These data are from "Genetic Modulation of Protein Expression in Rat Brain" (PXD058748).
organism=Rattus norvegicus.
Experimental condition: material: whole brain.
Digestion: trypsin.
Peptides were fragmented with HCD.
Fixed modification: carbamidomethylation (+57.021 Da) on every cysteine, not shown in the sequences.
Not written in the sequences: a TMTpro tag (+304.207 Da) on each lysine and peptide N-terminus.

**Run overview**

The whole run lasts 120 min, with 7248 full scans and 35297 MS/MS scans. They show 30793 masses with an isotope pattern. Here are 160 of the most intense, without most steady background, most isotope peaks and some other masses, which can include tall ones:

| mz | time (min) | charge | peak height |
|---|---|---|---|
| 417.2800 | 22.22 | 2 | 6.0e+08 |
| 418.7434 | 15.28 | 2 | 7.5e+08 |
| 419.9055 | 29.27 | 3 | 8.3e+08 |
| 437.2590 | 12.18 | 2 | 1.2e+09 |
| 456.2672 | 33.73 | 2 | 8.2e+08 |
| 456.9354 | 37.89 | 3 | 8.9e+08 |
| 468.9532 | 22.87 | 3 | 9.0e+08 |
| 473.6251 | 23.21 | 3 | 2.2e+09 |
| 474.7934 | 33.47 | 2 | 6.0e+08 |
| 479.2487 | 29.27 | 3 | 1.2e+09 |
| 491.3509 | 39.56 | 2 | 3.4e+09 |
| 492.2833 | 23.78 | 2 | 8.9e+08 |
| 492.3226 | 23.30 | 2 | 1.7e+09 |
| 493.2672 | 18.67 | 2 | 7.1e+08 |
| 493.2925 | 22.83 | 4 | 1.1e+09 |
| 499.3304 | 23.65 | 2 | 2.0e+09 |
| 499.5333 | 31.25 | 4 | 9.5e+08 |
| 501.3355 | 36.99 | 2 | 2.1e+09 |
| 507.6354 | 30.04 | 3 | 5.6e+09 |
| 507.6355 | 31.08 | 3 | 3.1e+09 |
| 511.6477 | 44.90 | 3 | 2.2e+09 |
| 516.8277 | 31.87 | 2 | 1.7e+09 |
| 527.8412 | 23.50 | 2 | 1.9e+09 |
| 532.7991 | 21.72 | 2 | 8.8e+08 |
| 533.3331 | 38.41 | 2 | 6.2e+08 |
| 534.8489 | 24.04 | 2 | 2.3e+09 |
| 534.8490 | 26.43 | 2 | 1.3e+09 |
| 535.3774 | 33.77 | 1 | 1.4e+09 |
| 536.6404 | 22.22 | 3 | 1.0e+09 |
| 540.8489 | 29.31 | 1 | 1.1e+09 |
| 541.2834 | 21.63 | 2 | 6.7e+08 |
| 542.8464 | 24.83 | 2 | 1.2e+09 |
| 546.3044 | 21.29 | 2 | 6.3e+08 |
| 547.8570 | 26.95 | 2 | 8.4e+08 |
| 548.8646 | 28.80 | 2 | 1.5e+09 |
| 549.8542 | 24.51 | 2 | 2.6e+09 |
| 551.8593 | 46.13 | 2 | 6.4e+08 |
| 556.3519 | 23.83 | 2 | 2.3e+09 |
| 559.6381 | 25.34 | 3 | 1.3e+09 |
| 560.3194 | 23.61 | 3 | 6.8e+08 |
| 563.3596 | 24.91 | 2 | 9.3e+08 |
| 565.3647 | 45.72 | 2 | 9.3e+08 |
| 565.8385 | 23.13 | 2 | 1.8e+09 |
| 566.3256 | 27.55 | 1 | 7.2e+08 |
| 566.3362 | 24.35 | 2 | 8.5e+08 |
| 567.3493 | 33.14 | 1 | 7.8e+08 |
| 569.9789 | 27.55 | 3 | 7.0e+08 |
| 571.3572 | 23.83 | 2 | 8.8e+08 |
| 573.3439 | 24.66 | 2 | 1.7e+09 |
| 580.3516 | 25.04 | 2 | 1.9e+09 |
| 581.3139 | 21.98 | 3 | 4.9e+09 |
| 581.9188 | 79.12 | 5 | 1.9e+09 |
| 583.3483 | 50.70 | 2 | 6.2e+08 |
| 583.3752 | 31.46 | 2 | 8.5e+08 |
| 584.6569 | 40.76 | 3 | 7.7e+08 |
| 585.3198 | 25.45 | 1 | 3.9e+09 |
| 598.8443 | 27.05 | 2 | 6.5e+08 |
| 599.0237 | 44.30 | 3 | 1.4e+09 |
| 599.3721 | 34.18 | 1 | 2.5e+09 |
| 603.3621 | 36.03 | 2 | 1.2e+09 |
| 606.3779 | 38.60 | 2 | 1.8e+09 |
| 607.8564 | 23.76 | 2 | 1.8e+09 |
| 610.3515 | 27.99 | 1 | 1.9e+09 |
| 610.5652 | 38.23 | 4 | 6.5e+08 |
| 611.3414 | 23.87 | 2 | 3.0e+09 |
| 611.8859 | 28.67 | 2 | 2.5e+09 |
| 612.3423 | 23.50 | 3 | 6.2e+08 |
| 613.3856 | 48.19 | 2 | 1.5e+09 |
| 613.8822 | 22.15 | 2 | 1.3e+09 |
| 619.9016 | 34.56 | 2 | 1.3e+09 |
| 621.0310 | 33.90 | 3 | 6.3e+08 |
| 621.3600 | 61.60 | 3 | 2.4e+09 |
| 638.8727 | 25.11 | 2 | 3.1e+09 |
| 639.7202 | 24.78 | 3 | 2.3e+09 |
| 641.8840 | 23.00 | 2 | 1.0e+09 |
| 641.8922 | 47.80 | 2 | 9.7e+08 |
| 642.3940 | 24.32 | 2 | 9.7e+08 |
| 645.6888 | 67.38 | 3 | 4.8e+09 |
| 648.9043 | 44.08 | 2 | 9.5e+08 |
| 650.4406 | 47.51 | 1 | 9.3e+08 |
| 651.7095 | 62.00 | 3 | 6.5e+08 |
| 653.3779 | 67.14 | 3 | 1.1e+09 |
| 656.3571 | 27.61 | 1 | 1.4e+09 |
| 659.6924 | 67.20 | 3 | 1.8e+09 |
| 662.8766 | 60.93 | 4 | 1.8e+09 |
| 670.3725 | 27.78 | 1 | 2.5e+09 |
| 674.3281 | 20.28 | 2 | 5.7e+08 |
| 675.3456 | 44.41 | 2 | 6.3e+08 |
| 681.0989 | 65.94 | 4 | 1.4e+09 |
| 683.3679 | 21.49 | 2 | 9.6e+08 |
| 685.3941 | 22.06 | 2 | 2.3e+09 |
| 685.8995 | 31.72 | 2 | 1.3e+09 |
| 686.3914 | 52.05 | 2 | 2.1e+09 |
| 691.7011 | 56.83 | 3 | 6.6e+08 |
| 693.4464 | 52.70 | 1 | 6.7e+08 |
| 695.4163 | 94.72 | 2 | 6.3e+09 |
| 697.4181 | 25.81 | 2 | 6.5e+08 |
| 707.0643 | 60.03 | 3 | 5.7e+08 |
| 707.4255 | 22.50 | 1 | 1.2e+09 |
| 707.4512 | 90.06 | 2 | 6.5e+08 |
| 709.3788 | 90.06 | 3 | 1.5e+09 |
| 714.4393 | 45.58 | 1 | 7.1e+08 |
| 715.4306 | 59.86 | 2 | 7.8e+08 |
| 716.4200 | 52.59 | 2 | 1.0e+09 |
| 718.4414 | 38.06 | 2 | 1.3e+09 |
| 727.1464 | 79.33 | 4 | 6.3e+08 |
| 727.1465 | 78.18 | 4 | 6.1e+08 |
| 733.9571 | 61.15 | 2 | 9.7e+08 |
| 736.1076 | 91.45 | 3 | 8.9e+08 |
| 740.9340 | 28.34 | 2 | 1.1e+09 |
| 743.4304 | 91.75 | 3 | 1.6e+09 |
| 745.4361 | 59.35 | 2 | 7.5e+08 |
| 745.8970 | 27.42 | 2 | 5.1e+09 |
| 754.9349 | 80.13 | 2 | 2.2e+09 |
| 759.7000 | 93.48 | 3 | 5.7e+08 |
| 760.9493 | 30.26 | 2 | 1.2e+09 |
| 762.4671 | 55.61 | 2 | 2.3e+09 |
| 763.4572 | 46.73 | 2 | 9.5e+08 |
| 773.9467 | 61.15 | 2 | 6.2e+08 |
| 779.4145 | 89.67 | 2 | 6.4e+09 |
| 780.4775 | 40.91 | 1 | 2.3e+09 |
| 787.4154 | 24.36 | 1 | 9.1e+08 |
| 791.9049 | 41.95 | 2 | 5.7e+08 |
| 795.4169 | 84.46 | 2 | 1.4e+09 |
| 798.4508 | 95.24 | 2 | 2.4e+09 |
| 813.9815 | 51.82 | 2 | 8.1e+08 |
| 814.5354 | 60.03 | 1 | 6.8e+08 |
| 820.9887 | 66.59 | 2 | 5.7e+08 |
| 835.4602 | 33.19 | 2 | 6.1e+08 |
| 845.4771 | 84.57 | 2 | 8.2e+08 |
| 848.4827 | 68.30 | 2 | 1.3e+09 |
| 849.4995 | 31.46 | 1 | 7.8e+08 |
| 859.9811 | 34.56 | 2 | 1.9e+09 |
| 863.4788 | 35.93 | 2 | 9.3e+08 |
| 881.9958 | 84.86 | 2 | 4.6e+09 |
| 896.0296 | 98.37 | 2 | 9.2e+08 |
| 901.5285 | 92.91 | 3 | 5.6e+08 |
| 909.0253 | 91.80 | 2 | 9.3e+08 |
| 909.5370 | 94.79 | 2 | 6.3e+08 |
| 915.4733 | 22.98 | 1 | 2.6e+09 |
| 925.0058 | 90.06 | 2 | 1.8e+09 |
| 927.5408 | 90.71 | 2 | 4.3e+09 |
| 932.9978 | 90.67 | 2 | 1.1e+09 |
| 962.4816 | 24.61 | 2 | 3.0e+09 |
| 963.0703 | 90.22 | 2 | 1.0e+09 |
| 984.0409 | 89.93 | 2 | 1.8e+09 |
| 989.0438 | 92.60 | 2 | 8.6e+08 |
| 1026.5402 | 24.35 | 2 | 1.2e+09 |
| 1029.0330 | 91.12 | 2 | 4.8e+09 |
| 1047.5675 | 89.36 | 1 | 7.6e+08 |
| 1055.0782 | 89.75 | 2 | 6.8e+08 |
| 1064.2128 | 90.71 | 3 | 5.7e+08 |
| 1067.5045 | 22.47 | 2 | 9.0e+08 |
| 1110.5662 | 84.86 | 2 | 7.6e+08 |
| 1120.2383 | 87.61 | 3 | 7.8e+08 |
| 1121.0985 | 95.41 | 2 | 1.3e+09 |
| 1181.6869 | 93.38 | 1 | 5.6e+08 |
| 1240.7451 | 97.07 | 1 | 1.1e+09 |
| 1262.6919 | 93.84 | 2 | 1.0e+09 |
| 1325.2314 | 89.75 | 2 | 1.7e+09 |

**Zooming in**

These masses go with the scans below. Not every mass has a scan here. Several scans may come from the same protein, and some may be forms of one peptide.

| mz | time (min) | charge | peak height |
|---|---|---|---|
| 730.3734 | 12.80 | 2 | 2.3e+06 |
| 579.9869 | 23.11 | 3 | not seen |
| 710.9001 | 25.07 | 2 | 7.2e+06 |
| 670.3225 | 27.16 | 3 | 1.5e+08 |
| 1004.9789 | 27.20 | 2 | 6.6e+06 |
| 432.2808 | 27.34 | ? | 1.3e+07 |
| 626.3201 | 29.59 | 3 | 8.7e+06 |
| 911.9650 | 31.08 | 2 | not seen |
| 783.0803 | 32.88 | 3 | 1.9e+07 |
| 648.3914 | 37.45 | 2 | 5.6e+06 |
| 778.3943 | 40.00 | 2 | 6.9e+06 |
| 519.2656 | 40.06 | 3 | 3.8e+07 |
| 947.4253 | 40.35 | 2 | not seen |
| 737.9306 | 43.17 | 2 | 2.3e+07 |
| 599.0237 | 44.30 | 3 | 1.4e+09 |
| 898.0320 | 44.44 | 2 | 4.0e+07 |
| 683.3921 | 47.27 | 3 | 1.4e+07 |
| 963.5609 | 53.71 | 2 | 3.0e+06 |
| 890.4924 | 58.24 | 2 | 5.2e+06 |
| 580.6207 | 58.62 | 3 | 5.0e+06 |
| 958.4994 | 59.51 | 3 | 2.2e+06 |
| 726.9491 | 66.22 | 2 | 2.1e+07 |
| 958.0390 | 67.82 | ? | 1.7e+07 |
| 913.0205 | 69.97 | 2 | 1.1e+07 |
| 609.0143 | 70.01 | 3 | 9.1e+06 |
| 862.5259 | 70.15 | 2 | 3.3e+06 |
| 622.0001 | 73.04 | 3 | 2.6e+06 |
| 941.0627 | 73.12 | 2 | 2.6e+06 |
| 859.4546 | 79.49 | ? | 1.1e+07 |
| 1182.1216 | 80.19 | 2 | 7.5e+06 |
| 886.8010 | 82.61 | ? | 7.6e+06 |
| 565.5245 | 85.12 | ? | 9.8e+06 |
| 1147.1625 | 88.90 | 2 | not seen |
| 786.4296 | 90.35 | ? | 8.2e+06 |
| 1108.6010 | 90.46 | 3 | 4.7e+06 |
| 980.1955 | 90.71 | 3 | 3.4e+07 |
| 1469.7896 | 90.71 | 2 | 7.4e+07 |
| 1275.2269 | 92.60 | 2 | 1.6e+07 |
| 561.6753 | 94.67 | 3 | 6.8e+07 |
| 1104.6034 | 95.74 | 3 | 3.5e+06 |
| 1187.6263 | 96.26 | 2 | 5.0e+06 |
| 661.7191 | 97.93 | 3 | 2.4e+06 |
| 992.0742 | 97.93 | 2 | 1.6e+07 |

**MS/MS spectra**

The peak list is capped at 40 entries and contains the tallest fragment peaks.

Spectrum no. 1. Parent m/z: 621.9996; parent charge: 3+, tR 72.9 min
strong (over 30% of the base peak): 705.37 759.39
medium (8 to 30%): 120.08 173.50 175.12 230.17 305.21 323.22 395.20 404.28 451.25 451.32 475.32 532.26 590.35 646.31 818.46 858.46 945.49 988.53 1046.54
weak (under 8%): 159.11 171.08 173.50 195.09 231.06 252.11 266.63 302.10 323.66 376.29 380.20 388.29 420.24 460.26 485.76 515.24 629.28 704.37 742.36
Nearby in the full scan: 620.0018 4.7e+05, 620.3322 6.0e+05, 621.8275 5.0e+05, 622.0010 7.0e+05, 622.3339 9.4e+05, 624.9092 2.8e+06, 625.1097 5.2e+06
Marked peaks: 175.12 [y1]; 195.09 [int(HG)]; 231.06 [int(DD)]; 252.11 [int(NH)]; 266.63 [y4^2+]; 302.10 [int(ADD)]; 305.21 [intact tag]; 323.66 [y5^2+]; 376.29 [a1]; 380.20 [y6^2+]; 395.20 [y3]; 404.28 [b1]; 475.32 [b2]; 515.24 [y4-NH3]; 532.26 [y4]; 590.35 [b3]; 629.28 [y5-NH3]; 646.31 [y5]; 705.37 [b4]; 742.36 [y6-NH3]; 759.39 [y6]; 818.46 [b5]; 858.46 [y7]; 945.49 [y8]; 988.53 [b7-H2O]; 1046.54 [y9]
Best hit: VADDLTSVINHGYR
Reliability: 0.99
Protein: E3 ubiquitin-protein ligase TRIM35 (Trim35, Q5RKG6)

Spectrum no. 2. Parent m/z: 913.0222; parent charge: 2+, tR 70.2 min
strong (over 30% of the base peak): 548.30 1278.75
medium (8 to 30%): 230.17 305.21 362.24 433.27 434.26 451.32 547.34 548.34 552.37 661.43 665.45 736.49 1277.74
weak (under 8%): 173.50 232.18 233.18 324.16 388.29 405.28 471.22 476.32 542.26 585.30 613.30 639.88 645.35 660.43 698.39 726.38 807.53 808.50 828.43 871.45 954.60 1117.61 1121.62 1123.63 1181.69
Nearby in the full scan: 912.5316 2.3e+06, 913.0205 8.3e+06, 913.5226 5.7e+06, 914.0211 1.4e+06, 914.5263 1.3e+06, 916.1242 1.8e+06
Marked peaks: 305.21 [intact tag]; 324.16 [int(PPE)]; 362.24 [b1]; 405.28 [a2]; 433.27 [b2]; 451.32 [y1]; 471.22 [int(PPEF)]; 542.26 [int(PPEFA)]; 548.30 [b3]; 552.37 [y2]; 613.30 [int(PPEFAA)]; 645.35 [b4]; 665.45 [y3]; 736.49 [y4]; 807.53 [y5]; 871.45 [b6]; 954.60 [y6]; 1277.74 [y9]
Best hit: GADPPEFAALTK
Reliability: 0.99
Protein: PTPRF interacting protein alpha 2 (Ppfia2, A0A8I6AM56)

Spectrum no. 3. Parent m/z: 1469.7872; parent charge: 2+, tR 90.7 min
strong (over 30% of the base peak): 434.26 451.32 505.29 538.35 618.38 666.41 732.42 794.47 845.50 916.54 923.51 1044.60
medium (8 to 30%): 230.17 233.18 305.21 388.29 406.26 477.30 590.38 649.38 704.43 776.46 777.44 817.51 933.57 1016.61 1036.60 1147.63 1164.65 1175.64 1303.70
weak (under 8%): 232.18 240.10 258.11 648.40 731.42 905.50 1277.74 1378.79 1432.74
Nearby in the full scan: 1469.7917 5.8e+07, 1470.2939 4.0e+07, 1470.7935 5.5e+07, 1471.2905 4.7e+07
Marked peaks: 240.10 [int(QE-H2O)]; 258.11 [int(QE)]; 305.21 [intact tag]; 406.26 [a1]; 434.26 [b1]; 451.32 [y1]; 477.30 [a2]; 505.29 [b2]; 538.35 [y2]; 590.38 [a3]; 618.38 [b3]; 648.40 [y3-H2O]; 649.38 [y3-NH3]; 666.41 [y3]; 704.43 [a4]; 732.42 [b4]; 776.46 [y4-H2O]; 777.44 [y4-NH3]; 794.47 [y4]; 817.51 [a5]; 845.50 [b5]; 905.50 [y5-H2O]; 916.54 [b6]; 923.51 [y5]; 1016.61 [a7]; 1036.60 [y6]; 1044.60 [b7]; 1147.63 [y7-NH3]; 1164.65 [y7]; 1175.64 [b8]; 1277.74 [y8]; 1303.70 [b9]; 1378.79 [y9]; 1432.74 [b10]
Best hit: EALNLAQMQEQTLQLEQQSK
Reliability: 0.99
Protein: ATPase family AAA domain-containing protein 3A (Atad3a, Q3KRE0)

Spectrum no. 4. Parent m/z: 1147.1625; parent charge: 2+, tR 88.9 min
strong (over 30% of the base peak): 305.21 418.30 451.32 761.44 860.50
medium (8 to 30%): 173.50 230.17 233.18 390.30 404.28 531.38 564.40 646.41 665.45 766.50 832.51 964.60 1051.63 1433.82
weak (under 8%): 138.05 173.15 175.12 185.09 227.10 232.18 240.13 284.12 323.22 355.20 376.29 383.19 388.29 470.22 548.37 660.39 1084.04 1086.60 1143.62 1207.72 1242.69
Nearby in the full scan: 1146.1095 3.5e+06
Marked peaks: 185.09 [int(SP)]; 227.10 [int(PE)]; 284.12 [int(PEG)]; 305.21 [intact tag]; 383.19 [int(VPEG)]; 390.30 [a1]; 418.30 [b1]; 451.32 [y1]; 470.22 [int(PEGVS)]; 531.38 [b2]; 564.40 [y2]; 646.41 [b3]; 665.45 [y3]; 761.44 [b4]; 766.50 [y4]; 832.51 [a5]; 860.50 [b5]; 964.60 [y6]; 1051.63 [y7]; 1086.60 [b7]; 1143.62 [b8]; 1207.72 [y9]; 1242.69 [b9]; 1433.82 [y11]
Best hit: ILDDVPEGVSPTTTLK
Reliability: 0.99
Protein: Programmed cell death 11 (Pdcd11, A0A8I6AB17)

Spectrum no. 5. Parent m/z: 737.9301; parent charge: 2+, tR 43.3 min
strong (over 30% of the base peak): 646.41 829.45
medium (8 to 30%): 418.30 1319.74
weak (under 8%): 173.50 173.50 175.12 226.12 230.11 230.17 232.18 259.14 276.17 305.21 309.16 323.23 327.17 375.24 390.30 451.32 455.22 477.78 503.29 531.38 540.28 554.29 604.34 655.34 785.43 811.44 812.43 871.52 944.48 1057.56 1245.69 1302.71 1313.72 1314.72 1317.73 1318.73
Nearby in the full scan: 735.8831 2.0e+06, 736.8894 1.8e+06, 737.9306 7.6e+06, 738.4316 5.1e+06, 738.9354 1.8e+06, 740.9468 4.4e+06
Marked peaks: 175.12 [y1]; 226.12 [int(PQ)]; 230.11 [int(QT)]; 259.14 [y2-NH3]; 276.17 [y2]; 305.21 [intact tag]; 309.16 [int(PQT-H2O)]; 327.17 [int(PQT)]; 375.24 [y3]; 390.30 [a1]; 418.30 [b1]; 455.22 [int(PQTQ)]; 503.29 [y4]; 531.38 [b2]; 554.29 [int(PQTQV)]; 604.34 [y5]; 646.41 [b3]; 655.34 [int(PQTQVT)]; 811.44 [y7-H2O]; 812.43 [y7-NH3]; 829.45 [y7]; 871.52 [b5]; 944.48 [y8]; 1057.56 [y9]
Best hit: LIDPQTQVTR
Reliability: 0.99
Protein: Adaptor protein, phosphotyrosine interacting with PH domain and leucine zipper 1 (Appl1, A0ABK0M7T7)

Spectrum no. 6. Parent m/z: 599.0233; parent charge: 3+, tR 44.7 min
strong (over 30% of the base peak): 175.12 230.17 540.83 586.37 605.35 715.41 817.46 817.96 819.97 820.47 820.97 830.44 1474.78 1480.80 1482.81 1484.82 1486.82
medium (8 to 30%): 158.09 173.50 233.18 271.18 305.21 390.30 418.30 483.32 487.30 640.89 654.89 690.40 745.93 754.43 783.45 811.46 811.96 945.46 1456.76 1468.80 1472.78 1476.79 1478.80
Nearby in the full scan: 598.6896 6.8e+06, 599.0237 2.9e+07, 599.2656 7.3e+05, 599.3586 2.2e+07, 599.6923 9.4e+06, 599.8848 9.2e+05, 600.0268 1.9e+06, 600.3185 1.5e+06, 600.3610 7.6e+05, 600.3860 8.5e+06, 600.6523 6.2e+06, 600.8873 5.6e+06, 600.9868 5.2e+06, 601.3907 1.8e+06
Marked peaks: 158.09 [y1-NH3]; 175.12 [y1]; 271.18 [y2-NH3]; 305.21 [intact tag]; 390.30 [a1]; 418.30 [b1]; 483.32 [b3^2+]; 487.30 [y4]; 540.83 [b4^2+]; 586.37 [y5]; 605.35 [b5^2+]; 654.89 [b6^2+]; 690.40 [b7^2+]; 715.41 [y6]; 754.43 [b8^2+]; 830.44 [y7]; 945.46 [y8]
Best hit: LKDDEVAQLR
Reliability: 0.99
Protein: L-lactate dehydrogenase B chain (Ldhb, P42123)

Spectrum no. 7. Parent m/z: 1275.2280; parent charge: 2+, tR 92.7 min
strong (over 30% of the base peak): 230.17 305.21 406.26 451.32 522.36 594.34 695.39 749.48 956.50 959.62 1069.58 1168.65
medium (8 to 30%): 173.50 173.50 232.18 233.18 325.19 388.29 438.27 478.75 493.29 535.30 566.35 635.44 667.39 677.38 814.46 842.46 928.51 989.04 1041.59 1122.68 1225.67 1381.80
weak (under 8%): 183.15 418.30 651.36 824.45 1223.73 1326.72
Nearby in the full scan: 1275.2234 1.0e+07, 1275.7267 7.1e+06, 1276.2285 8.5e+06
Marked peaks: 305.21 [intact tag]; 325.19 [int(PIN)]; 406.26 [b1]; 438.27 [int(PINL)]; 451.32 [y1]; 493.29 [b2]; 522.36 [y2]; 566.35 [a3]; 594.34 [b3]; 635.44 [y3]; 667.39 [a4]; 677.38 [b4-H2O]; 695.39 [b4]; 749.48 [y4]; 814.46 [a5]; 824.45 [b5-H2O]; 842.46 [b5]; 928.51 [a6]; 956.50 [b6]; 959.62 [y6]; 1041.59 [a7]; 1069.58 [b7]; 1122.68 [y7]; 1168.65 [b8]; 1223.73 [y8]; 1225.67 [b9]; 1326.72 [b10]; 1381.80 [y10]
Best hit: TSTTFNIVGTTYPINLAK
Reliability: 0.99
Protein: Gamma-aminobutyric acid receptor subunit alpha-3 (Gabra3, P20236)

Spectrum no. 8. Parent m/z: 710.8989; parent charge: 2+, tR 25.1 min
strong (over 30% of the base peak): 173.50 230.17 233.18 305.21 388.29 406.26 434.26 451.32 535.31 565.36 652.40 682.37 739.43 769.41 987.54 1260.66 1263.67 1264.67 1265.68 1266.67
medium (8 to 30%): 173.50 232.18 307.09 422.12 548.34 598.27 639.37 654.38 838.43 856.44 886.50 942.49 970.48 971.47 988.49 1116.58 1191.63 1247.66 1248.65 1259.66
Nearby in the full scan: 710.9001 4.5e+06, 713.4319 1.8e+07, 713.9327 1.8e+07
Marked peaks: 305.21 [intact tag]; 406.26 [a1]; 434.26 [b1]; 451.32 [y1]; 535.31 [b2]; 548.34 [y2-NH3]; 565.36 [y2]; 652.40 [y3]; 654.38 [a3]; 682.37 [b3]; 739.43 [y4]; 769.41 [b4]; 838.43 [b5-H2O]; 856.44 [b5]; 886.50 [y5]; 942.49 [a6]; 970.48 [b6]; 987.54 [y6]
Best hit: ETFSSNK
Reliability: 0.99
Protein: Protein Z-dependent protease inhibitor (Serpina10, Q62975)

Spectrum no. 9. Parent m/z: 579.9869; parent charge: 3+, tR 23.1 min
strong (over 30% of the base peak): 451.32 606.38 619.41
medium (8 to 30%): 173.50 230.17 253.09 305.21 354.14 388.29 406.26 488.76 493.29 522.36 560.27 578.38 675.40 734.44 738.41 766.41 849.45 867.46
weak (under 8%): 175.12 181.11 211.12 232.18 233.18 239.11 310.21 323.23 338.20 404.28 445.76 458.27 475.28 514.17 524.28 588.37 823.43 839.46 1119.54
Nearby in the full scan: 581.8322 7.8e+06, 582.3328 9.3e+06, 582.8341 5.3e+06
Marked peaks: 211.12 [int(TH-CO)]; 239.11 [int(TH)]; 253.09 [int(HD)]; 305.21 [intact tag]; 310.21 [y3^2+]; 354.14 [int(THD)]; 406.26 [b1]; 451.32 [y1]; 475.28 [b2-H2O]; 493.29 [b2]; 514.17 [int(CTHD)]; 522.36 [y2]; 560.27 [b7^2+]; 578.38 [a3]; 588.37 [b3-H2O]; 606.38 [b3]; 619.41 [y3]; 734.44 [y4]; 738.41 [a4]; 766.41 [b4]; 839.46 [a5]; 849.45 [b5-H2O]; 867.46 [b5]; 1119.54 [b7]
Best hit: TSLCTHDPAK
Reliability: 0.99
Protein: Neurexophilin-3 (Nxph3, Q9Z2N5)

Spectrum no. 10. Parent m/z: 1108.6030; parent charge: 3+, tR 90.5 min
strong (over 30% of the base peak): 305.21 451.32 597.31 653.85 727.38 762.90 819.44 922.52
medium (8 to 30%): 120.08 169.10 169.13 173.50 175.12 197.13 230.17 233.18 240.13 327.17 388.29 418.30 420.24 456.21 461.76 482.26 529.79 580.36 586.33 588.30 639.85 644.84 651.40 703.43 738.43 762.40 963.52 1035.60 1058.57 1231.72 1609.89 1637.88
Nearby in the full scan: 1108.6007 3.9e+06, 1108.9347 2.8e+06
Marked peaks: 120.08 [imm. F]; 169.10 [int(PA)]; 169.13 [int(PV-CO)]; 197.13 [int(PV)]; 240.13 [int(PAA)]; 305.21 [intact tag]; 327.17 [int(PAAS)]; 451.32 [y1]; 456.21 [int(PAASE)]; 461.76 [y6^2+]; 482.26 [b7^2+]; 580.36 [y2]; 588.30 [b9-H2O^2+]; 597.31 [b9^2+]; 644.84 [b10-H2O^2+]; 651.40 [y3]; 653.85 [b10^2+]; 727.38 [b11^2+]; 738.43 [y4]; 762.90 [b12^2+]; 819.44 [b13^2+]; 922.52 [y6]; 963.52 [b7]; 1035.60 [y7]; 1231.72 [y9]; 1609.89 [a13]; 1637.88 [b13]
Best hit: RGSGSVDETLFALPAASEPVIPSSAEK
Reliability: 0.99
Protein: Reticulon-4 (Rtn4, Q9JK11)

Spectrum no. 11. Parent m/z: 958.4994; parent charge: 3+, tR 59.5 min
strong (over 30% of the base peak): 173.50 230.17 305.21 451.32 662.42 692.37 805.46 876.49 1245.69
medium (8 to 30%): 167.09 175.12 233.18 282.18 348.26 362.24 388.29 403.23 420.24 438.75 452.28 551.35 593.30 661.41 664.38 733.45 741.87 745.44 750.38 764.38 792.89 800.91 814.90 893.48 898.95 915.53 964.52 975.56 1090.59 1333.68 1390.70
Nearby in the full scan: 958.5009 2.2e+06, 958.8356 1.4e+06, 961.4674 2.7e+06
Marked peaks: 282.18 [int(PAL)]; 305.21 [intact tag]; 362.24 [b1]; 451.32 [y1]; 593.30 [b3]; 662.42 [y3]; 664.38 [a4]; 692.37 [b4]; 733.45 [y4]; 764.38 [b12^2+]; 805.46 [b5]; 814.90 [b13^2+]; 876.49 [b6]; 893.48 [y5]; 898.95 [b15^2+]; 964.52 [y6]; 975.56 [b7]; 1090.59 [b8]; 1245.69 [y9]; 1333.68 [b10]; 1390.70 [b11]
Best hit: GACVLAVDENGHTPALACAPNK
Reliability: 0.99
Protein: Uncharacterized protein RGD1561893_predicted (RGD1561893_predicted, A6IP01)

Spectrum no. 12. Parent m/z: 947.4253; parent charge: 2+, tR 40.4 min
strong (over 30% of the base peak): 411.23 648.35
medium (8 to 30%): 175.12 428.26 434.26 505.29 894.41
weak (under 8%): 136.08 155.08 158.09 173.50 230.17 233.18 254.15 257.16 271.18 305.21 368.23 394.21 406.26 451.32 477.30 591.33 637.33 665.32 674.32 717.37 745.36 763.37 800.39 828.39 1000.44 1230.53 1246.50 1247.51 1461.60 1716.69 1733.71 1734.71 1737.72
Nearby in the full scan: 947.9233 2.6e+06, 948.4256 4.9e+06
Marked peaks: 136.08 [imm. Y]; 155.08 [int(PG)]; 158.09 [y1-NH3]; 175.12 [y1]; 254.15 [int(PGV)]; 257.16 [y2-NH3]; 305.21 [intact tag]; 406.26 [a1]; 411.23 [y4-NH3]; 428.26 [y4]; 434.26 [b1]; 477.30 [a2]; 505.29 [b2]; 591.33 [y5]; 637.33 [a3]; 648.35 [y6]; 665.32 [b3]; 745.36 [y7-H2O]; 763.37 [y7]; 800.39 [a4]; 828.39 [b4]; 894.41 [y8]; 1000.44 [b6]; 1246.50 [b8]; 1247.51 [b8 isotope]
Best hit: EACYGDMDGYPGVR
Reliability: 0.99
Protein: Brevican core protein (Bcan, P55068)

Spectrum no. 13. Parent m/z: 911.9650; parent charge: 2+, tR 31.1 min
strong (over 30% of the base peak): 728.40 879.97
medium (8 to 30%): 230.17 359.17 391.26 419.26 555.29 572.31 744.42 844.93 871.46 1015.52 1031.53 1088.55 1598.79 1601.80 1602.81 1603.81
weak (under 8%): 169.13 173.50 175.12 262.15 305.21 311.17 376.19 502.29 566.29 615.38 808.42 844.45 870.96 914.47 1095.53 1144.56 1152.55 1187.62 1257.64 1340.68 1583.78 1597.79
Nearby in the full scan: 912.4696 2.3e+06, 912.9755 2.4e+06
Marked peaks: 175.12 [y1]; 262.15 [y2]; 305.21 [intact tag]; 311.17 [int(PVN)]; 359.17 [y3-NH3]; 376.19 [y3]; 391.26 [a1]; 419.26 [b1]; 502.29 [b2-CH4SO]; 555.29 [y5-NH3]; 566.29 [b2]; 572.31 [y5]; 615.38 [b3-CH4SO]; 728.40 [y7]; 744.42 [b4-CH4SO]; 808.42 [b4]; 879.97 [precursor-CH4SO^2+]; 914.47 [y9]; 1015.52 [y10]; 1031.53 [b7-CH4SO]; 1088.55 [b8-CH4SO]; 1095.53 [b7]; 1144.56 [y11]; 1152.55 [b8]; 1187.62 [b9-CH4SO]; 1257.64 [y12]; 1340.68 [y13-CH4SO]
Best hit: NM(+15.99)LETADGVPVNSR
Reliability: 0.99
Protein: Disco-interacting protein 2 homolog A (Dip2a, F1LZ43)

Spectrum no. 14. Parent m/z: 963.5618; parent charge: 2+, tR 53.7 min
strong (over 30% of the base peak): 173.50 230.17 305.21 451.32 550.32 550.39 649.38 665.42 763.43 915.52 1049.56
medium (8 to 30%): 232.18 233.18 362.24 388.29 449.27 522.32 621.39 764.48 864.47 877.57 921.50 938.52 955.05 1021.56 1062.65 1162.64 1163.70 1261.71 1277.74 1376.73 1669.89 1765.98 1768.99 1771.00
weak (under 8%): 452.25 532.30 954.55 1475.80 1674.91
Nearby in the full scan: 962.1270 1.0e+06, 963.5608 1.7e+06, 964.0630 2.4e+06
Marked peaks: 305.21 [intact tag]; 362.24 [b1]; 449.27 [b2]; 451.32 [y1]; 522.32 [a3]; 532.30 [b3-H2O]; 550.32 [b3]; 550.39 [y2]; 621.39 [a4]; 649.38 [b4]; 665.42 [y3]; 763.43 [b5]; 764.48 [y4]; 864.47 [b6]; 877.57 [y5]; 921.50 [b7]; 954.55 [precursor-H2O^2+]; 955.05 [precursor-NH3^2+]; 1021.56 [a8]; 1049.56 [b8]; 1062.65 [y7]; 1162.64 [b9]; 1163.70 [y8]; 1261.71 [b10]; 1277.74 [y9]; 1376.73 [b11]; 1475.80 [b12]
Best hit: GSTVNTGQLVDVK
Reliability: 0.99
Protein: Programmed cell death 11 (Pdcd11, A0A8I6AB17)

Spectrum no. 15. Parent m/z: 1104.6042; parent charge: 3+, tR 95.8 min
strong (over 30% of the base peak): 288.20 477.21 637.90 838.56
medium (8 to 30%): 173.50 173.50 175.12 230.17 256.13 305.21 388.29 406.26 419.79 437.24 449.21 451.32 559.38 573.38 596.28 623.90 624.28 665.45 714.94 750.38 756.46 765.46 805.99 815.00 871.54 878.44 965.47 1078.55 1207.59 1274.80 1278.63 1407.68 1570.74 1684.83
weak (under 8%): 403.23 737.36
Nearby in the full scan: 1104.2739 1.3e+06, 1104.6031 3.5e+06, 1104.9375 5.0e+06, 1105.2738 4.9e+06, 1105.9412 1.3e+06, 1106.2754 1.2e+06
Marked peaks: 175.12 [y1]; 256.13 [int(PGT)]; 288.20 [y2]; 305.21 [intact tag]; 403.23 [y3]; 406.26 [b1]; 419.79 [b2^2+]; 437.24 [int(PPLE)]; 573.38 [b5^2+]; 637.90 [b6^2+]; 714.94 [b8^2+]; 750.38 [y6]; 756.46 [b9-H2O^2+]; 765.46 [b9^2+]; 805.99 [b10-H2O^2+]; 815.00 [b10^2+]; 838.56 [b2]; 871.54 [b11^2+]; 878.44 [y7]; 965.47 [y8]; 1078.55 [y9]; 1207.59 [y10]; 1274.80 [b6]; 1278.63 [y11]; 1407.68 [y12]; 1570.74 [y13]
Best hit: TKPPLEPGTVLYEAELSQFAEDIR
Reliability: 0.99
Protein: Protein Niban 1 (Niban1, Q9ESN0)

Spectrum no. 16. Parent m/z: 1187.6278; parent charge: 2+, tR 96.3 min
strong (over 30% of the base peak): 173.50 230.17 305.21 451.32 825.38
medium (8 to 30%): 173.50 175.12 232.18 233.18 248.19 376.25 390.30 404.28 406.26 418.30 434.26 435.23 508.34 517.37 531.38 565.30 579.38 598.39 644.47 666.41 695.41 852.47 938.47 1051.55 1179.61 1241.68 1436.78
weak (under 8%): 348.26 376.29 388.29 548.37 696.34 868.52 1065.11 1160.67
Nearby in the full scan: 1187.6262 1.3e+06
Marked peaks: 305.21 [intact tag]; 406.26 [a1]; 434.26 [b1]; 451.32 [y1]; 508.34 [y2]; 565.30 [b2]; 579.38 [y3]; 666.41 [y4]; 696.34 [b3]; 825.38 [b4]; 852.47 [y6]; 938.47 [b5]; 1051.55 [b6]; 1179.61 [b7]; 1436.78 [y11]
Best hit: EMMEILQTELGESAGK
Reliability: 0.99
Protein: GRIP and coiled-coil domain-containing protein 2 (Gcc2, D3ZZL9)

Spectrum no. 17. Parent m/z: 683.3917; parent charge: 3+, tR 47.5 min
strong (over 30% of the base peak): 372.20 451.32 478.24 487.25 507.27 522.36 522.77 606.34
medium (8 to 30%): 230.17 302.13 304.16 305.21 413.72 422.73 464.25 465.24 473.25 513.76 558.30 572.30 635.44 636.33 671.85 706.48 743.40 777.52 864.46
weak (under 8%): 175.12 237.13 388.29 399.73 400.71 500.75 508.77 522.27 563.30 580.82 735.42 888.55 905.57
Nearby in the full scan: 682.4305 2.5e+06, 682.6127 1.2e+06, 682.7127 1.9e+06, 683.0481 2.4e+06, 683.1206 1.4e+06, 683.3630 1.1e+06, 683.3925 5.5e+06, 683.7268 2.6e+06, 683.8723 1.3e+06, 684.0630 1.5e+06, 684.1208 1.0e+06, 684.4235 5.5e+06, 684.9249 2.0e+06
Marked peaks: 237.13 [int(VH)]; 302.13 [int(TEA)]; 305.21 [intact tag]; 372.20 [b4^2+]; 413.72 [b5-H2O^2+]; 422.73 [b5^2+]; 451.32 [y1]; 478.24 [b6-H2O^2+]; 487.25 [b6^2+]; 507.27 [b2]; 513.76 [b7-H2O^2+]; 522.36 [y2]; 522.77 [b7^2+]; 563.30 [b8-H2O^2+]; 572.30 [b8^2+]; 606.34 [b3]; 635.44 [y3]; 636.33 [b9^2+]; 671.85 [b10^2+]; 706.48 [y4]; 743.40 [b4]; 777.52 [y5]; 888.55 [y6-NH3]; 905.57 [y6]
Best hit: SDVHTEAVQAALAK
Reliability: 0.99
Protein: Disco-interacting protein 2 homolog A (Dip2a, F1LZ43)

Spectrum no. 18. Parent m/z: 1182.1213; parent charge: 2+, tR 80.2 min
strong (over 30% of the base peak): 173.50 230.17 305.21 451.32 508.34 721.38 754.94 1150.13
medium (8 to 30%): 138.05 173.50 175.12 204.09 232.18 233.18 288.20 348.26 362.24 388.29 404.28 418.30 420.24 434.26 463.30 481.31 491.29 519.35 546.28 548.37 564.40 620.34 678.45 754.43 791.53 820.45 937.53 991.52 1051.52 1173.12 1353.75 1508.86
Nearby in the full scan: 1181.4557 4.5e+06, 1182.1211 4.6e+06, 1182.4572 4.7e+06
Marked peaks: 305.21 [intact tag]; 362.24 [b1]; 451.32 [y1]; 481.31 [a2]; 491.29 [b2-H2O]; 508.34 [y2]; 678.45 [y4]; 721.38 [b4-CH4SO]; 791.53 [y5]; 1150.13 [precursor-CH4SO^2+]; 1173.12 [precursor-H2O^2+]
Best hit: GFM(+15.99)ETEAAAQESLGLGK
Reliability: 0.90
Protein: PTPRF interacting protein alpha 2 (Ppfia2, A0A8I6AM56)

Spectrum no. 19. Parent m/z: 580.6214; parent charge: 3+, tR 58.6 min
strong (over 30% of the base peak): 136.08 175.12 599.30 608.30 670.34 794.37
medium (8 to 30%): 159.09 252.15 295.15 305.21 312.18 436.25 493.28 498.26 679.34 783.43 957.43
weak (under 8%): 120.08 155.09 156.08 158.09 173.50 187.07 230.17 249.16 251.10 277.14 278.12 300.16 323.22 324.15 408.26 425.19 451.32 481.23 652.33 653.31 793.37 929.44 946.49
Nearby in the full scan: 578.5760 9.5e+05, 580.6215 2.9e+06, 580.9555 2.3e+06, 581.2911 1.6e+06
Marked peaks: 136.08 [imm. Y]; 158.09 [y1-NH3]; 159.09 [imm. W]; 175.12 [y1]; 187.07 [int(DA)]; 295.15 [y2-NH3]; 300.16 [y4^2+]; 305.21 [intact tag]; 312.18 [y2]; 324.15 [int(WH)]; 408.26 [a1]; 425.19 [int(TWH)]; 436.25 [b1]; 481.23 [y3-NH3]; 493.28 [b2]; 498.26 [y3]; 599.30 [y4]; 608.30 [b3]; 652.33 [y5-H2O]; 653.31 [y5-NH3]; 670.34 [y5]; 679.34 [b4]; 783.43 [y6]; 794.37 [b5]; 929.44 [a6]; 946.49 [y7]; 957.43 [b6]
Best hit: MGDADYLATWHR
Reliability: 0.99
Protein: Protein deacetylase HDAC6 (Hdac6, A0A8I6GM68)

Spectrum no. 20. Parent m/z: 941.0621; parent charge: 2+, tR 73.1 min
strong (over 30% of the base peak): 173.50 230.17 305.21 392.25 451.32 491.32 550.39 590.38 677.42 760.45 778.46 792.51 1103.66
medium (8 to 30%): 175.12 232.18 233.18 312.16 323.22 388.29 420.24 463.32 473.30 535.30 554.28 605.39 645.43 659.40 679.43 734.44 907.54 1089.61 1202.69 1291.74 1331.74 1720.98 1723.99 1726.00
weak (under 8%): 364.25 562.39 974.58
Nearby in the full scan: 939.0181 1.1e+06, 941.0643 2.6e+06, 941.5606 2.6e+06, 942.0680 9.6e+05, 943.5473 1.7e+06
Marked peaks: 305.21 [intact tag]; 312.16 [int(PVD)]; 364.25 [a1]; 392.25 [b1]; 451.32 [y1]; 463.32 [a2]; 473.30 [b2-H2O]; 491.32 [b2]; 550.39 [y2]; 554.28 [int(PVDLE)]; 562.39 [a3]; 590.38 [b3]; 659.40 [b4-H2O]; 677.42 [b4]; 679.43 [y3]; 760.45 [b5-H2O]; 778.46 [b5]; 792.51 [y4]; 907.54 [y5]; 974.58 [b7]; 1089.61 [b8]; 1103.66 [y7]; 1202.69 [b9]; 1291.74 [y9]; 1331.74 [b10]
Best hit: SVVSTPVDLEVK
Reliability: 0.99
Protein: Sterol regulatory element-binding protein cleavage-activating protein (Scap, A2RRU4)

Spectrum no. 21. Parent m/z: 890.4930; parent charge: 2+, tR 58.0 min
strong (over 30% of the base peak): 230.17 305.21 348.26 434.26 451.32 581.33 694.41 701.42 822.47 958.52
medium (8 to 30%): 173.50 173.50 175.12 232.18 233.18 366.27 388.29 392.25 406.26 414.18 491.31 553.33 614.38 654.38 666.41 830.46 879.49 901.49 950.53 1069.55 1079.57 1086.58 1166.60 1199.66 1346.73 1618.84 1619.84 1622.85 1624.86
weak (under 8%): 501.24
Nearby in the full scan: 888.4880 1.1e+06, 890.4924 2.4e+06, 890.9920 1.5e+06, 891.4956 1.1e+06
Marked peaks: 305.21 [intact tag]; 406.26 [a1]; 434.26 [b1]; 451.32 [y1]; 553.33 [a2]; 581.33 [b2]; 614.38 [y2]; 666.41 [a3]; 694.41 [b3]; 701.42 [y3]; 822.47 [b4]; 830.46 [y4]; 879.49 [b5]; 901.49 [y5]; 950.53 [b6]; 958.52 [y6]; 1069.55 [y7-NH3]; 1079.57 [b7]; 1086.58 [y7]; 1166.60 [b8]; 1199.66 [y8]; 1346.73 [y9]
Best hit: EFIQGAESYK
Reliability: 0.99
Protein: GRIP and coiled-coil domain-containing protein 2 (Gcc2, D3ZZL9)

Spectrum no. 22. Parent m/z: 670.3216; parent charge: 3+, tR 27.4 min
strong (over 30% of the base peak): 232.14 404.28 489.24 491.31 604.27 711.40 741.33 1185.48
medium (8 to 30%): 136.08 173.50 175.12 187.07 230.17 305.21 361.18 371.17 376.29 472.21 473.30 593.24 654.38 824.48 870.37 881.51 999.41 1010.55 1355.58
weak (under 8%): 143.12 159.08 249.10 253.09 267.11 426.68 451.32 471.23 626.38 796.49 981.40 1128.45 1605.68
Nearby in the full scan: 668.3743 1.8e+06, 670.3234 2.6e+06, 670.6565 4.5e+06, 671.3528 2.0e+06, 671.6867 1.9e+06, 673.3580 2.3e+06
Marked peaks: 136.08 [imm. Y]; 159.08 [int(GE-CO)]; 175.12 [y1]; 187.07 [int(GE)]; 232.14 [y2]; 249.10 [int(EH-H2O)]; 253.09 [int(HD)]; 267.11 [int(EH)]; 305.21 [intact tag]; 361.18 [y3]; 371.17 [y6^2+]; 376.29 [a1]; 404.28 [b1]; 426.68 [y7-H2O^2+]; 471.23 [y4-H2O]; 472.21 [y4-NH3]; 473.30 [b2-H2O]; 489.24 [y4]; 491.31 [b2]; 593.24 [y10^2+]; 604.27 [y5]; 626.38 [a3]; 654.38 [b3]; 711.40 [b4]; 741.33 [y6]; 796.49 [a5]; 824.48 [b5]; 870.37 [y7]; 881.51 [b6]; 981.40 [y8-H2O]; 999.41 [y8]; 1010.55 [b7]; 1128.45 [y9]; 1185.48 [y10]; 1355.58 [y12]; 1605.68 [y14]
Best hit: VSYGIGEEEHDQEGR
Reliability: 0.99
Protein: DNA repair nuclease/redox regulator APEX1 (Apex1, P43138)

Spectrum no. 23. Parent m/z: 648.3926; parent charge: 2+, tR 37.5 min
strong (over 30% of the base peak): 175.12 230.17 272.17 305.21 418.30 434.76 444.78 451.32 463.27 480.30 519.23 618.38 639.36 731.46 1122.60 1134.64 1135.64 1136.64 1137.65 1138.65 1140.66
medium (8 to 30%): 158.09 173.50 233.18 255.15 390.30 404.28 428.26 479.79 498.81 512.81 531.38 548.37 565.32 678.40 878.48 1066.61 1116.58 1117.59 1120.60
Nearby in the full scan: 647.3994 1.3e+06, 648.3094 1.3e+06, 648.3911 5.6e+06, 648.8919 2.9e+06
Marked peaks: 158.09 [y1-NH3]; 175.12 [y1]; 255.15 [y2-NH3]; 272.17 [y2]; 305.21 [intact tag]; 390.30 [a1]; 418.30 [b1]; 428.26 [y4]; 434.76 [b5^2+]; 463.27 [b6^2+]; 512.81 [b7^2+]; 565.32 [y5]; 618.38 [b3]; 678.40 [y6]; 731.46 [b4]; 878.48 [y8]
Best hit: LAEIHGVPR
Reliability: 0.99
Protein: Dihydropyrimidinase-related protein 4 (Dpysl4, Q62951)

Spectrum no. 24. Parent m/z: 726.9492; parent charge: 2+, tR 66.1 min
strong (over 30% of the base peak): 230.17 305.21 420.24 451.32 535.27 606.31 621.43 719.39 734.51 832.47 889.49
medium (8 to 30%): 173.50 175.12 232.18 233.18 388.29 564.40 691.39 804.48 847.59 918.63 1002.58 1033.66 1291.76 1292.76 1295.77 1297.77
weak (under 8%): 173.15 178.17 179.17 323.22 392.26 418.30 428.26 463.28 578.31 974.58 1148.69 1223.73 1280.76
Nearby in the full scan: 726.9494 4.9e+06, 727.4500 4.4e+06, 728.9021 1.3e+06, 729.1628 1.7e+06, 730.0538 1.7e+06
Marked peaks: 305.21 [intact tag]; 420.24 [b1]; 451.32 [y1]; 535.27 [b2]; 564.40 [y2]; 578.31 [a3]; 606.31 [b3]; 621.43 [y3]; 691.39 [a4]; 719.39 [b4]; 734.51 [y4]; 804.48 [a5]; 832.47 [b5]; 847.59 [y5]; 889.49 [b6]; 918.63 [y6]; 974.58 [a7]; 1002.58 [b7]; 1033.66 [y7]
Best hit: DDALIGLK
Reliability: 0.99
Protein: 4-hydroxybenzoate polyprenyltransferase, mitochondrial (Coq2, Q499N4)

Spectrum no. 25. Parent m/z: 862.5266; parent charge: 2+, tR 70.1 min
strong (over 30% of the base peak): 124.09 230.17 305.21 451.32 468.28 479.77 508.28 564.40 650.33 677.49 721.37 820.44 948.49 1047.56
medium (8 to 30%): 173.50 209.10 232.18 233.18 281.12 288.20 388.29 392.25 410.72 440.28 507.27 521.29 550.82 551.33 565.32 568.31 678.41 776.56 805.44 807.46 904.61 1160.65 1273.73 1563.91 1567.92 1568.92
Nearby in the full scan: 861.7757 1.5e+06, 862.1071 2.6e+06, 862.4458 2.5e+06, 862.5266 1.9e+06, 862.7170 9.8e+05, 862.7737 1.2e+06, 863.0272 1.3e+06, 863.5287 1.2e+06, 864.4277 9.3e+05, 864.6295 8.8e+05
Marked peaks: 305.21 [intact tag]; 392.25 [b1]; 440.28 [int(VQVL)]; 451.32 [y1]; 521.29 [b2]; 564.40 [y2]; 650.33 [b3]; 677.49 [y3]; 721.37 [b4]; 776.56 [y4]; 820.44 [b5]; 904.61 [y5]; 948.49 [b6]; 1047.56 [b7]; 1160.65 [b8]; 1273.73 [b9]
Best hit: SEEAVQVLIK
Reliability: 0.99
Protein: Uncharacterized protein RGD1561893_predicted (RGD1561893_predicted, A6IP01)

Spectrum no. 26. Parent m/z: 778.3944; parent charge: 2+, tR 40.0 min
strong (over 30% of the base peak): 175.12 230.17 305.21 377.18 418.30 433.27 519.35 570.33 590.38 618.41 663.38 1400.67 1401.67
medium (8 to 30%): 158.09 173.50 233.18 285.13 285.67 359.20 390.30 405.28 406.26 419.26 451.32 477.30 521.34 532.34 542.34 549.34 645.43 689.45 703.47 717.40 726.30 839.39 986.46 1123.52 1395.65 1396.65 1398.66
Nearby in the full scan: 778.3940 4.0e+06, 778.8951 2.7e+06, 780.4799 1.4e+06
Marked peaks: 158.09 [y1-NH3]; 175.12 [y1]; 305.21 [intact tag]; 377.18 [y3]; 405.28 [a1]; 433.27 [b1]; 542.34 [a2]; 570.33 [b2]; 717.40 [b3]; 726.30 [y6]; 839.39 [y7]; 986.46 [y8]; 1123.52 [y9]
Best hit: QHFISFDSDR
Reliability: 0.99
Protein: Sorcin (Sri, A0ABK0LNI2)

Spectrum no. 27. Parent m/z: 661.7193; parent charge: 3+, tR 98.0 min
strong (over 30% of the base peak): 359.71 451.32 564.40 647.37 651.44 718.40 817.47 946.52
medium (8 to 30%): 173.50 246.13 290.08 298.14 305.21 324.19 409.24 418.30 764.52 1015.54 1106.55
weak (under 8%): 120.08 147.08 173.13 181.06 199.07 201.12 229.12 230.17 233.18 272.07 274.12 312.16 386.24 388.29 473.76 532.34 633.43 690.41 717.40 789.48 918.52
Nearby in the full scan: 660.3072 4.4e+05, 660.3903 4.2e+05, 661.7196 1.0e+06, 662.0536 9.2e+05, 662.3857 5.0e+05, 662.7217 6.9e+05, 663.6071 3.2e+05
Marked peaks: 173.13 [int(LS-CO)]; 201.12 [int(LS)]; 229.12 [int(VE)]; 246.13 [int(CL-CO)]; 272.07 [int(EC-H2O)]; 274.12 [int(CL)]; 290.08 [int(EC)]; 305.21 [intact tag]; 418.30 [b1]; 451.32 [y1]; 532.34 [b2]; 564.40 [y2]; 633.43 [y3-H2O]; 647.37 [b3]; 651.44 [y3]; 690.41 [a4]; 717.40 [y10-H2O^2+]; 718.40 [b4]; 764.52 [y4]; 789.48 [a5]; 817.47 [b5]; 918.52 [a6]; 946.52 [b6]; 1106.55 [b7]
Best hit: INDAVECLLSLK
Reliability: 0.99
Protein: Bifunctional glutamate/proline--tRNA ligase (Eprs1, A0A8I6GJ92)

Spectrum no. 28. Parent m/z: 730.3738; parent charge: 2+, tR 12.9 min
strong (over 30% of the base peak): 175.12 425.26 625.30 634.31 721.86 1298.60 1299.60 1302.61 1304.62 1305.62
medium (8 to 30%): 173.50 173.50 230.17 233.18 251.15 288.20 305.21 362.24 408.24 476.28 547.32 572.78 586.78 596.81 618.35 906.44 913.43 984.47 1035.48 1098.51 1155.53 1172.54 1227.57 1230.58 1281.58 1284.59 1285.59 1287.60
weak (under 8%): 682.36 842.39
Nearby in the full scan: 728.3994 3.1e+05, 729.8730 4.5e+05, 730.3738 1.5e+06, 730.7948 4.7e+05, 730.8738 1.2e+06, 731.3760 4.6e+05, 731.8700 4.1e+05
Marked peaks: 175.12 [y1]; 288.20 [y2]; 305.21 [intact tag]; 362.24 [b1]; 408.24 [y3-NH3]; 425.26 [y3]; 476.28 [b2]; 547.32 [b3]; 586.78 [b8^2+]; 618.35 [b4]; 682.36 [y5]; 721.86 [precursor-NH3^2+]; 842.39 [y6]; 906.44 [b6]; 913.43 [y7]; 984.47 [y8]; 1035.48 [b7]; 1098.51 [y9]; 1172.54 [b8]
Best hit: GNAACQEHLR
Reliability: 0.99
Protein: Bifunctional glutamate/proline--tRNA ligase (Eprs1, A0A8I6GJ92)

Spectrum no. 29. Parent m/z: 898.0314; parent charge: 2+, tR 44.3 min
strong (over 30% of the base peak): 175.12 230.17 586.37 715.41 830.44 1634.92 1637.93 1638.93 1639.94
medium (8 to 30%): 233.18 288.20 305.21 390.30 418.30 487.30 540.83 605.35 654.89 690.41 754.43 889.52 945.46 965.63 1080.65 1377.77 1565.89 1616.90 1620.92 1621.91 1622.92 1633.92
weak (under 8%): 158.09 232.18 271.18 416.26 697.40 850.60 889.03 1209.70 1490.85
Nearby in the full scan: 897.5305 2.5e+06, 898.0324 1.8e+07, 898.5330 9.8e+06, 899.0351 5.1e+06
Same neutral mass as scan 6, at another charge and at about the same time. The peaks in common include that scan's b7^2+, b8^2+, y1, y4, y5, y6, y7 and y8.
Marked peaks: 158.09 [y1-NH3]; 175.12 [y1]; 271.18 [y2-NH3]; 288.20 [y2]; 305.21 [intact tag]; 390.30 [a1]; 416.26 [y3]; 418.30 [b1]; 487.30 [y4]; 586.37 [y5]; 605.35 [b5^2+]; 654.89 [b6^2+]; 690.41 [b7^2+]; 697.40 [y6-H2O]; 715.41 [y6]; 754.43 [b8^2+]; 830.44 [y7]; 850.60 [b2]; 889.03 [precursor-H2O^2+]; 889.52 [precursor-NH3^2+]; 945.46 [y8]; 965.63 [b3]; 1080.65 [b4]; 1209.70 [b5]; 1377.77 [y9]
Best hit: LKDDEVAQLR
Reliability: 0.99
Protein: L-lactate dehydrogenase B chain (Ldhb, P42123)

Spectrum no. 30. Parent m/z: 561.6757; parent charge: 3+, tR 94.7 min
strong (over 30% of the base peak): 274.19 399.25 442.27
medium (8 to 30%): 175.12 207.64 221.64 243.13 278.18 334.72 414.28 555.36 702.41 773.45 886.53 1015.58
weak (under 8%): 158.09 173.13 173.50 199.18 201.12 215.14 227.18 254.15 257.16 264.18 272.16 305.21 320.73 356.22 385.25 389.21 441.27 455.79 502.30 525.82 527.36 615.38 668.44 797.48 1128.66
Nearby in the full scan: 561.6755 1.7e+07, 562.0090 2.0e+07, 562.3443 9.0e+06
Marked peaks: 158.09 [y1-NH3]; 173.13 [int(SI-CO)]; 175.12 [y1]; 199.18 [int(IL-CO)]; 201.12 [int(SI)]; 215.14 [int(LE-CO)]; 221.64 [b1^2+]; 227.18 [int(IL)]; 243.13 [int(LE)]; 254.15 [int(LAS-H2O)]; 257.16 [y2-NH3]; 272.16 [int(LAS)]; 274.19 [y2]; 278.18 [b2^2+]; 305.21 [intact tag]; 334.72 [b3^2+]; 356.22 [int(ILE)]; 389.21 [y3]; 399.25 [b4^2+]; 414.28 [a1]; 441.27 [int(ILDV)]; 442.27 [b1]; 455.79 [b5^2+]; 502.30 [y4]; 525.82 [b7-H2O^2+]; 527.36 [a2]; 555.36 [b2]; 615.38 [y5]; 668.44 [b3]; 702.41 [y6]; 773.45 [y7]; 797.48 [b4]; 886.53 [y8]; 1015.58 [y9]; 1128.66 [y10]
Best hit: HILELASILDVR
Reliability: 0.99
Protein: Protein SCAI (Scai, A0A8I6GB80)

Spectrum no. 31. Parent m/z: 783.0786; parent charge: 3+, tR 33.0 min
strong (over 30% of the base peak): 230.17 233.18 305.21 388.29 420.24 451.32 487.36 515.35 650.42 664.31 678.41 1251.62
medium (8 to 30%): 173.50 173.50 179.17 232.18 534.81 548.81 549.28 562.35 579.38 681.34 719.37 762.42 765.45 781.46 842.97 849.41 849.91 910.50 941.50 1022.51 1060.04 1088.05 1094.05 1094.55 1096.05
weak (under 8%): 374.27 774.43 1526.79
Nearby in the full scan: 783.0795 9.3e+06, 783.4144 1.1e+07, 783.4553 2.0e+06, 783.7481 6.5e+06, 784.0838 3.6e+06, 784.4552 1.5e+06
Marked peaks: 305.21 [intact tag]; 420.24 [b1]; 451.32 [y1]; 548.81 [b4^2+]; 549.28 [b2]; 562.35 [y2-NH3]; 579.38 [y2]; 650.42 [y3]; 664.31 [b3]; 719.37 [b7^2+]; 774.43 [int(EDKP)]; 781.46 [y4]; 849.41 [b9^2+]; 849.91 [b9^2+ isotope]; 910.50 [y5]; 1251.62 [y8]
Best hit: DEDKPEDEMAQK
Reliability: 0.99
Protein: Calmodulin regulated spectrin-associated protein family, member 3 (Camsap3, A0A8I6AHT4)

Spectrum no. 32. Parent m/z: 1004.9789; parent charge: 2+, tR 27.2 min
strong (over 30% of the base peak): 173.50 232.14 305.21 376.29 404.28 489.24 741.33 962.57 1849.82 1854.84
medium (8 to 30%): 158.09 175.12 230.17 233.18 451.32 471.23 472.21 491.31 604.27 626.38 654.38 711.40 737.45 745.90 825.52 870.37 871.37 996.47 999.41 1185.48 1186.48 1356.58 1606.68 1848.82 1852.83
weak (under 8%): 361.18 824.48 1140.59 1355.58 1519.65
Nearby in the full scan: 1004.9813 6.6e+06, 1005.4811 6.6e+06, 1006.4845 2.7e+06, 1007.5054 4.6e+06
The same neutral mass as scan 22, at another charge and at about the same time. Recurring here: scan 22's y3, y4, y5, y6, y7, y8, y10 and y12.
Marked peaks: 158.09 [y1-NH3]; 175.12 [y1]; 232.14 [y2]; 305.21 [intact tag]; 361.18 [y3]; 376.29 [a1]; 404.28 [b1]; 471.23 [y4-H2O]; 472.21 [y4-NH3]; 489.24 [y4]; 491.31 [b2]; 604.27 [y5]; 626.38 [a3]; 654.38 [b3]; 711.40 [b4]; 741.33 [y6]; 824.48 [b5]; 870.37 [y7]; 871.37 [y7 isotope]; 996.47 [precursor-NH3^2+]; 999.41 [y8]; 1185.48 [y10]; 1355.58 [y12]
Best hit: VSYGIGEEEHDQEGR
Reliability: 0.99
Protein: DNA repair nuclease/redox regulator APEX1 (Apex1, P43138)

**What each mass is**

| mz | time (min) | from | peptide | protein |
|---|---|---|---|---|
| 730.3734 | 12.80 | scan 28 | GNAACQEHLR | Eprs1 |
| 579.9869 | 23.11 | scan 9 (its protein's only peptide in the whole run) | TSLCTHDPAK | Nxph3 (rests on one peptide) |
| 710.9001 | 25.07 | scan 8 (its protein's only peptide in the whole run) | ETFSSNK | Serpina10 (rests on one peptide) |
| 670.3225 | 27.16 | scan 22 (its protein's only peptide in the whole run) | VSYGIGEEEHDQEGR | Apex1 (rests on one peptide) |
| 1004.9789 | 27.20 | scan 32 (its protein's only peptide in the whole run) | VSYGIGEEEHDQEGR | Apex1 (rests on one peptide) |
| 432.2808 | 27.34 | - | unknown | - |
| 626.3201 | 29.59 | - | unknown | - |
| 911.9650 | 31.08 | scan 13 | NM(+15.99)LETADGVPVNSR | Dip2a |
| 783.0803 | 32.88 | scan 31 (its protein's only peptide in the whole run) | DEDKPEDEMAQK | Camsap3 (rests on one peptide) |
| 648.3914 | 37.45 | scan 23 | LAEIHGVPR | Dpysl4 |
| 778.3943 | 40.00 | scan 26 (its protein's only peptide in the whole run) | QHFISFDSDR | Sri (rests on one peptide) |
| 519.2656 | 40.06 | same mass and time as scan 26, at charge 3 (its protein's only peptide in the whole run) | QHFISFDSDR | Sri (rests on one peptide) |
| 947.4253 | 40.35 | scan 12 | EACYGDMDGYPGVR | Bcan |
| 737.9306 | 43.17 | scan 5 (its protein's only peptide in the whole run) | LIDPQTQVTR | Appl1 (rests on one peptide) |
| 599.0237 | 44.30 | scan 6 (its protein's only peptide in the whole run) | LKDDEVAQLR | Ldhb (rests on one peptide) |
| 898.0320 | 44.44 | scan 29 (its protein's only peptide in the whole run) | LKDDEVAQLR | Ldhb (rests on one peptide) |
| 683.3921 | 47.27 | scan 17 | SDVHTEAVQAALAK | Dip2a |
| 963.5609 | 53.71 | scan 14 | GSTVNTGQLVDVK | Pdcd11 |
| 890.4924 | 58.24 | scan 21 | EFIQGAESYK | Gcc2 |
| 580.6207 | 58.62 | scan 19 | MGDADYLATWHR | Hdac6 |
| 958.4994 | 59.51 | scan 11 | GACVLAVDENGHTPALACAPNK | Uncharacterized protein RGD1561893_predicted (A6IP01) |
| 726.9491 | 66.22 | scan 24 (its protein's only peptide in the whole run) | DDALIGLK | Coq2 (rests on one peptide) |
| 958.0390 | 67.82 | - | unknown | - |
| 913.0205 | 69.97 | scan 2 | GADPPEFAALTK | Ppfia2 |
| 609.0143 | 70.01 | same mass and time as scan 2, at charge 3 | GADPPEFAALTK | Ppfia2 |
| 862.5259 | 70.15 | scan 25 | SEEAVQVLIK | Uncharacterized protein RGD1561893_predicted (A6IP01) |
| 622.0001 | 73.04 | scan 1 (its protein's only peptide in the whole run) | VADDLTSVINHGYR | Trim35 (rests on one peptide) |
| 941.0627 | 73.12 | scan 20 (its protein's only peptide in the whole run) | SVVSTPVDLEVK | Scap (rests on one peptide) |
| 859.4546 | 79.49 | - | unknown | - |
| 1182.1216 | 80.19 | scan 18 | GFM(+15.99)ETEAAAQESLGLGK | Ppfia2 |
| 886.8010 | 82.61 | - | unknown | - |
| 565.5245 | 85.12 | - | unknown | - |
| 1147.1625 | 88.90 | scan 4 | ILDDVPEGVSPTTTLK | Pdcd11 |
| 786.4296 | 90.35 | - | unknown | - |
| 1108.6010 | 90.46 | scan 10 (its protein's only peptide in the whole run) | RGSGSVDETLFALPAASEPVIPSSAEK | Rtn4 (rests on one peptide) |
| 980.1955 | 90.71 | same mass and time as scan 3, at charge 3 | EALNLAQMQEQTLQLEQQSK | Atad3a |
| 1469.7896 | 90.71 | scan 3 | EALNLAQMQEQTLQLEQQSK | Atad3a |
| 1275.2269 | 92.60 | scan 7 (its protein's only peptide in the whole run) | TSTTFNIVGTTYPINLAK | Gabra3 (rests on one peptide) |
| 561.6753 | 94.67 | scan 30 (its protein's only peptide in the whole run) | HILELASILDVR | Scai (rests on one peptide) |
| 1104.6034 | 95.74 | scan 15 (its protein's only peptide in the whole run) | TKPPLEPGTVLYEAELSQFAEDIR | Niban1 (rests on one peptide) |
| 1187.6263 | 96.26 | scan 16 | EMMEILQTELGESAGK | Gcc2 |
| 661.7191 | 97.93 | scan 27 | INDAVECLLSLK | Eprs1 |
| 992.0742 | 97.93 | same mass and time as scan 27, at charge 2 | INDAVECLLSLK | Eprs1 |

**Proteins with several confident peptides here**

- Scans 2 and 18: 2 peptides of PTPRF interacting protein alpha 2 (Ppfia2, A0A8I6AM56). These scans cover residues 97-108 and 855-871 of its 1261 residues.
- Scans 4 and 14: 2 peptides of Programmed cell death 11 (Pdcd11, A0A8I6AB17). These scans cover residues 630-642 and 1073-1088 of its 1794 residues.
- Scans 11 and 25: 2 peptides of Uncharacterized protein RGD1561893_predicted (RGD1561893_predicted, A6IP01). These scans cover residues 86-95 and 983-1004 of its 1102 residues.
- Scans 13 and 17: 2 peptides of Disco-interacting protein 2 homolog A (Dip2a, F1LZ43). These scans cover residues 92-105 and 245-258 of its 1571 residues.
- Scans 16 and 21: 2 peptides of GRIP and coiled-coil domain-containing protein 2 (Gcc2, D3ZZL9). These scans cover residues 480-495 and 1002-1011 of its 1679 residues.
- Scans 27 and 28: 2 peptides of Bifunctional glutamate/proline--tRNA ligase (Eprs1, A0A8I6GJ92). These scans cover residues 130-139 and 857-868 of its 1519 residues.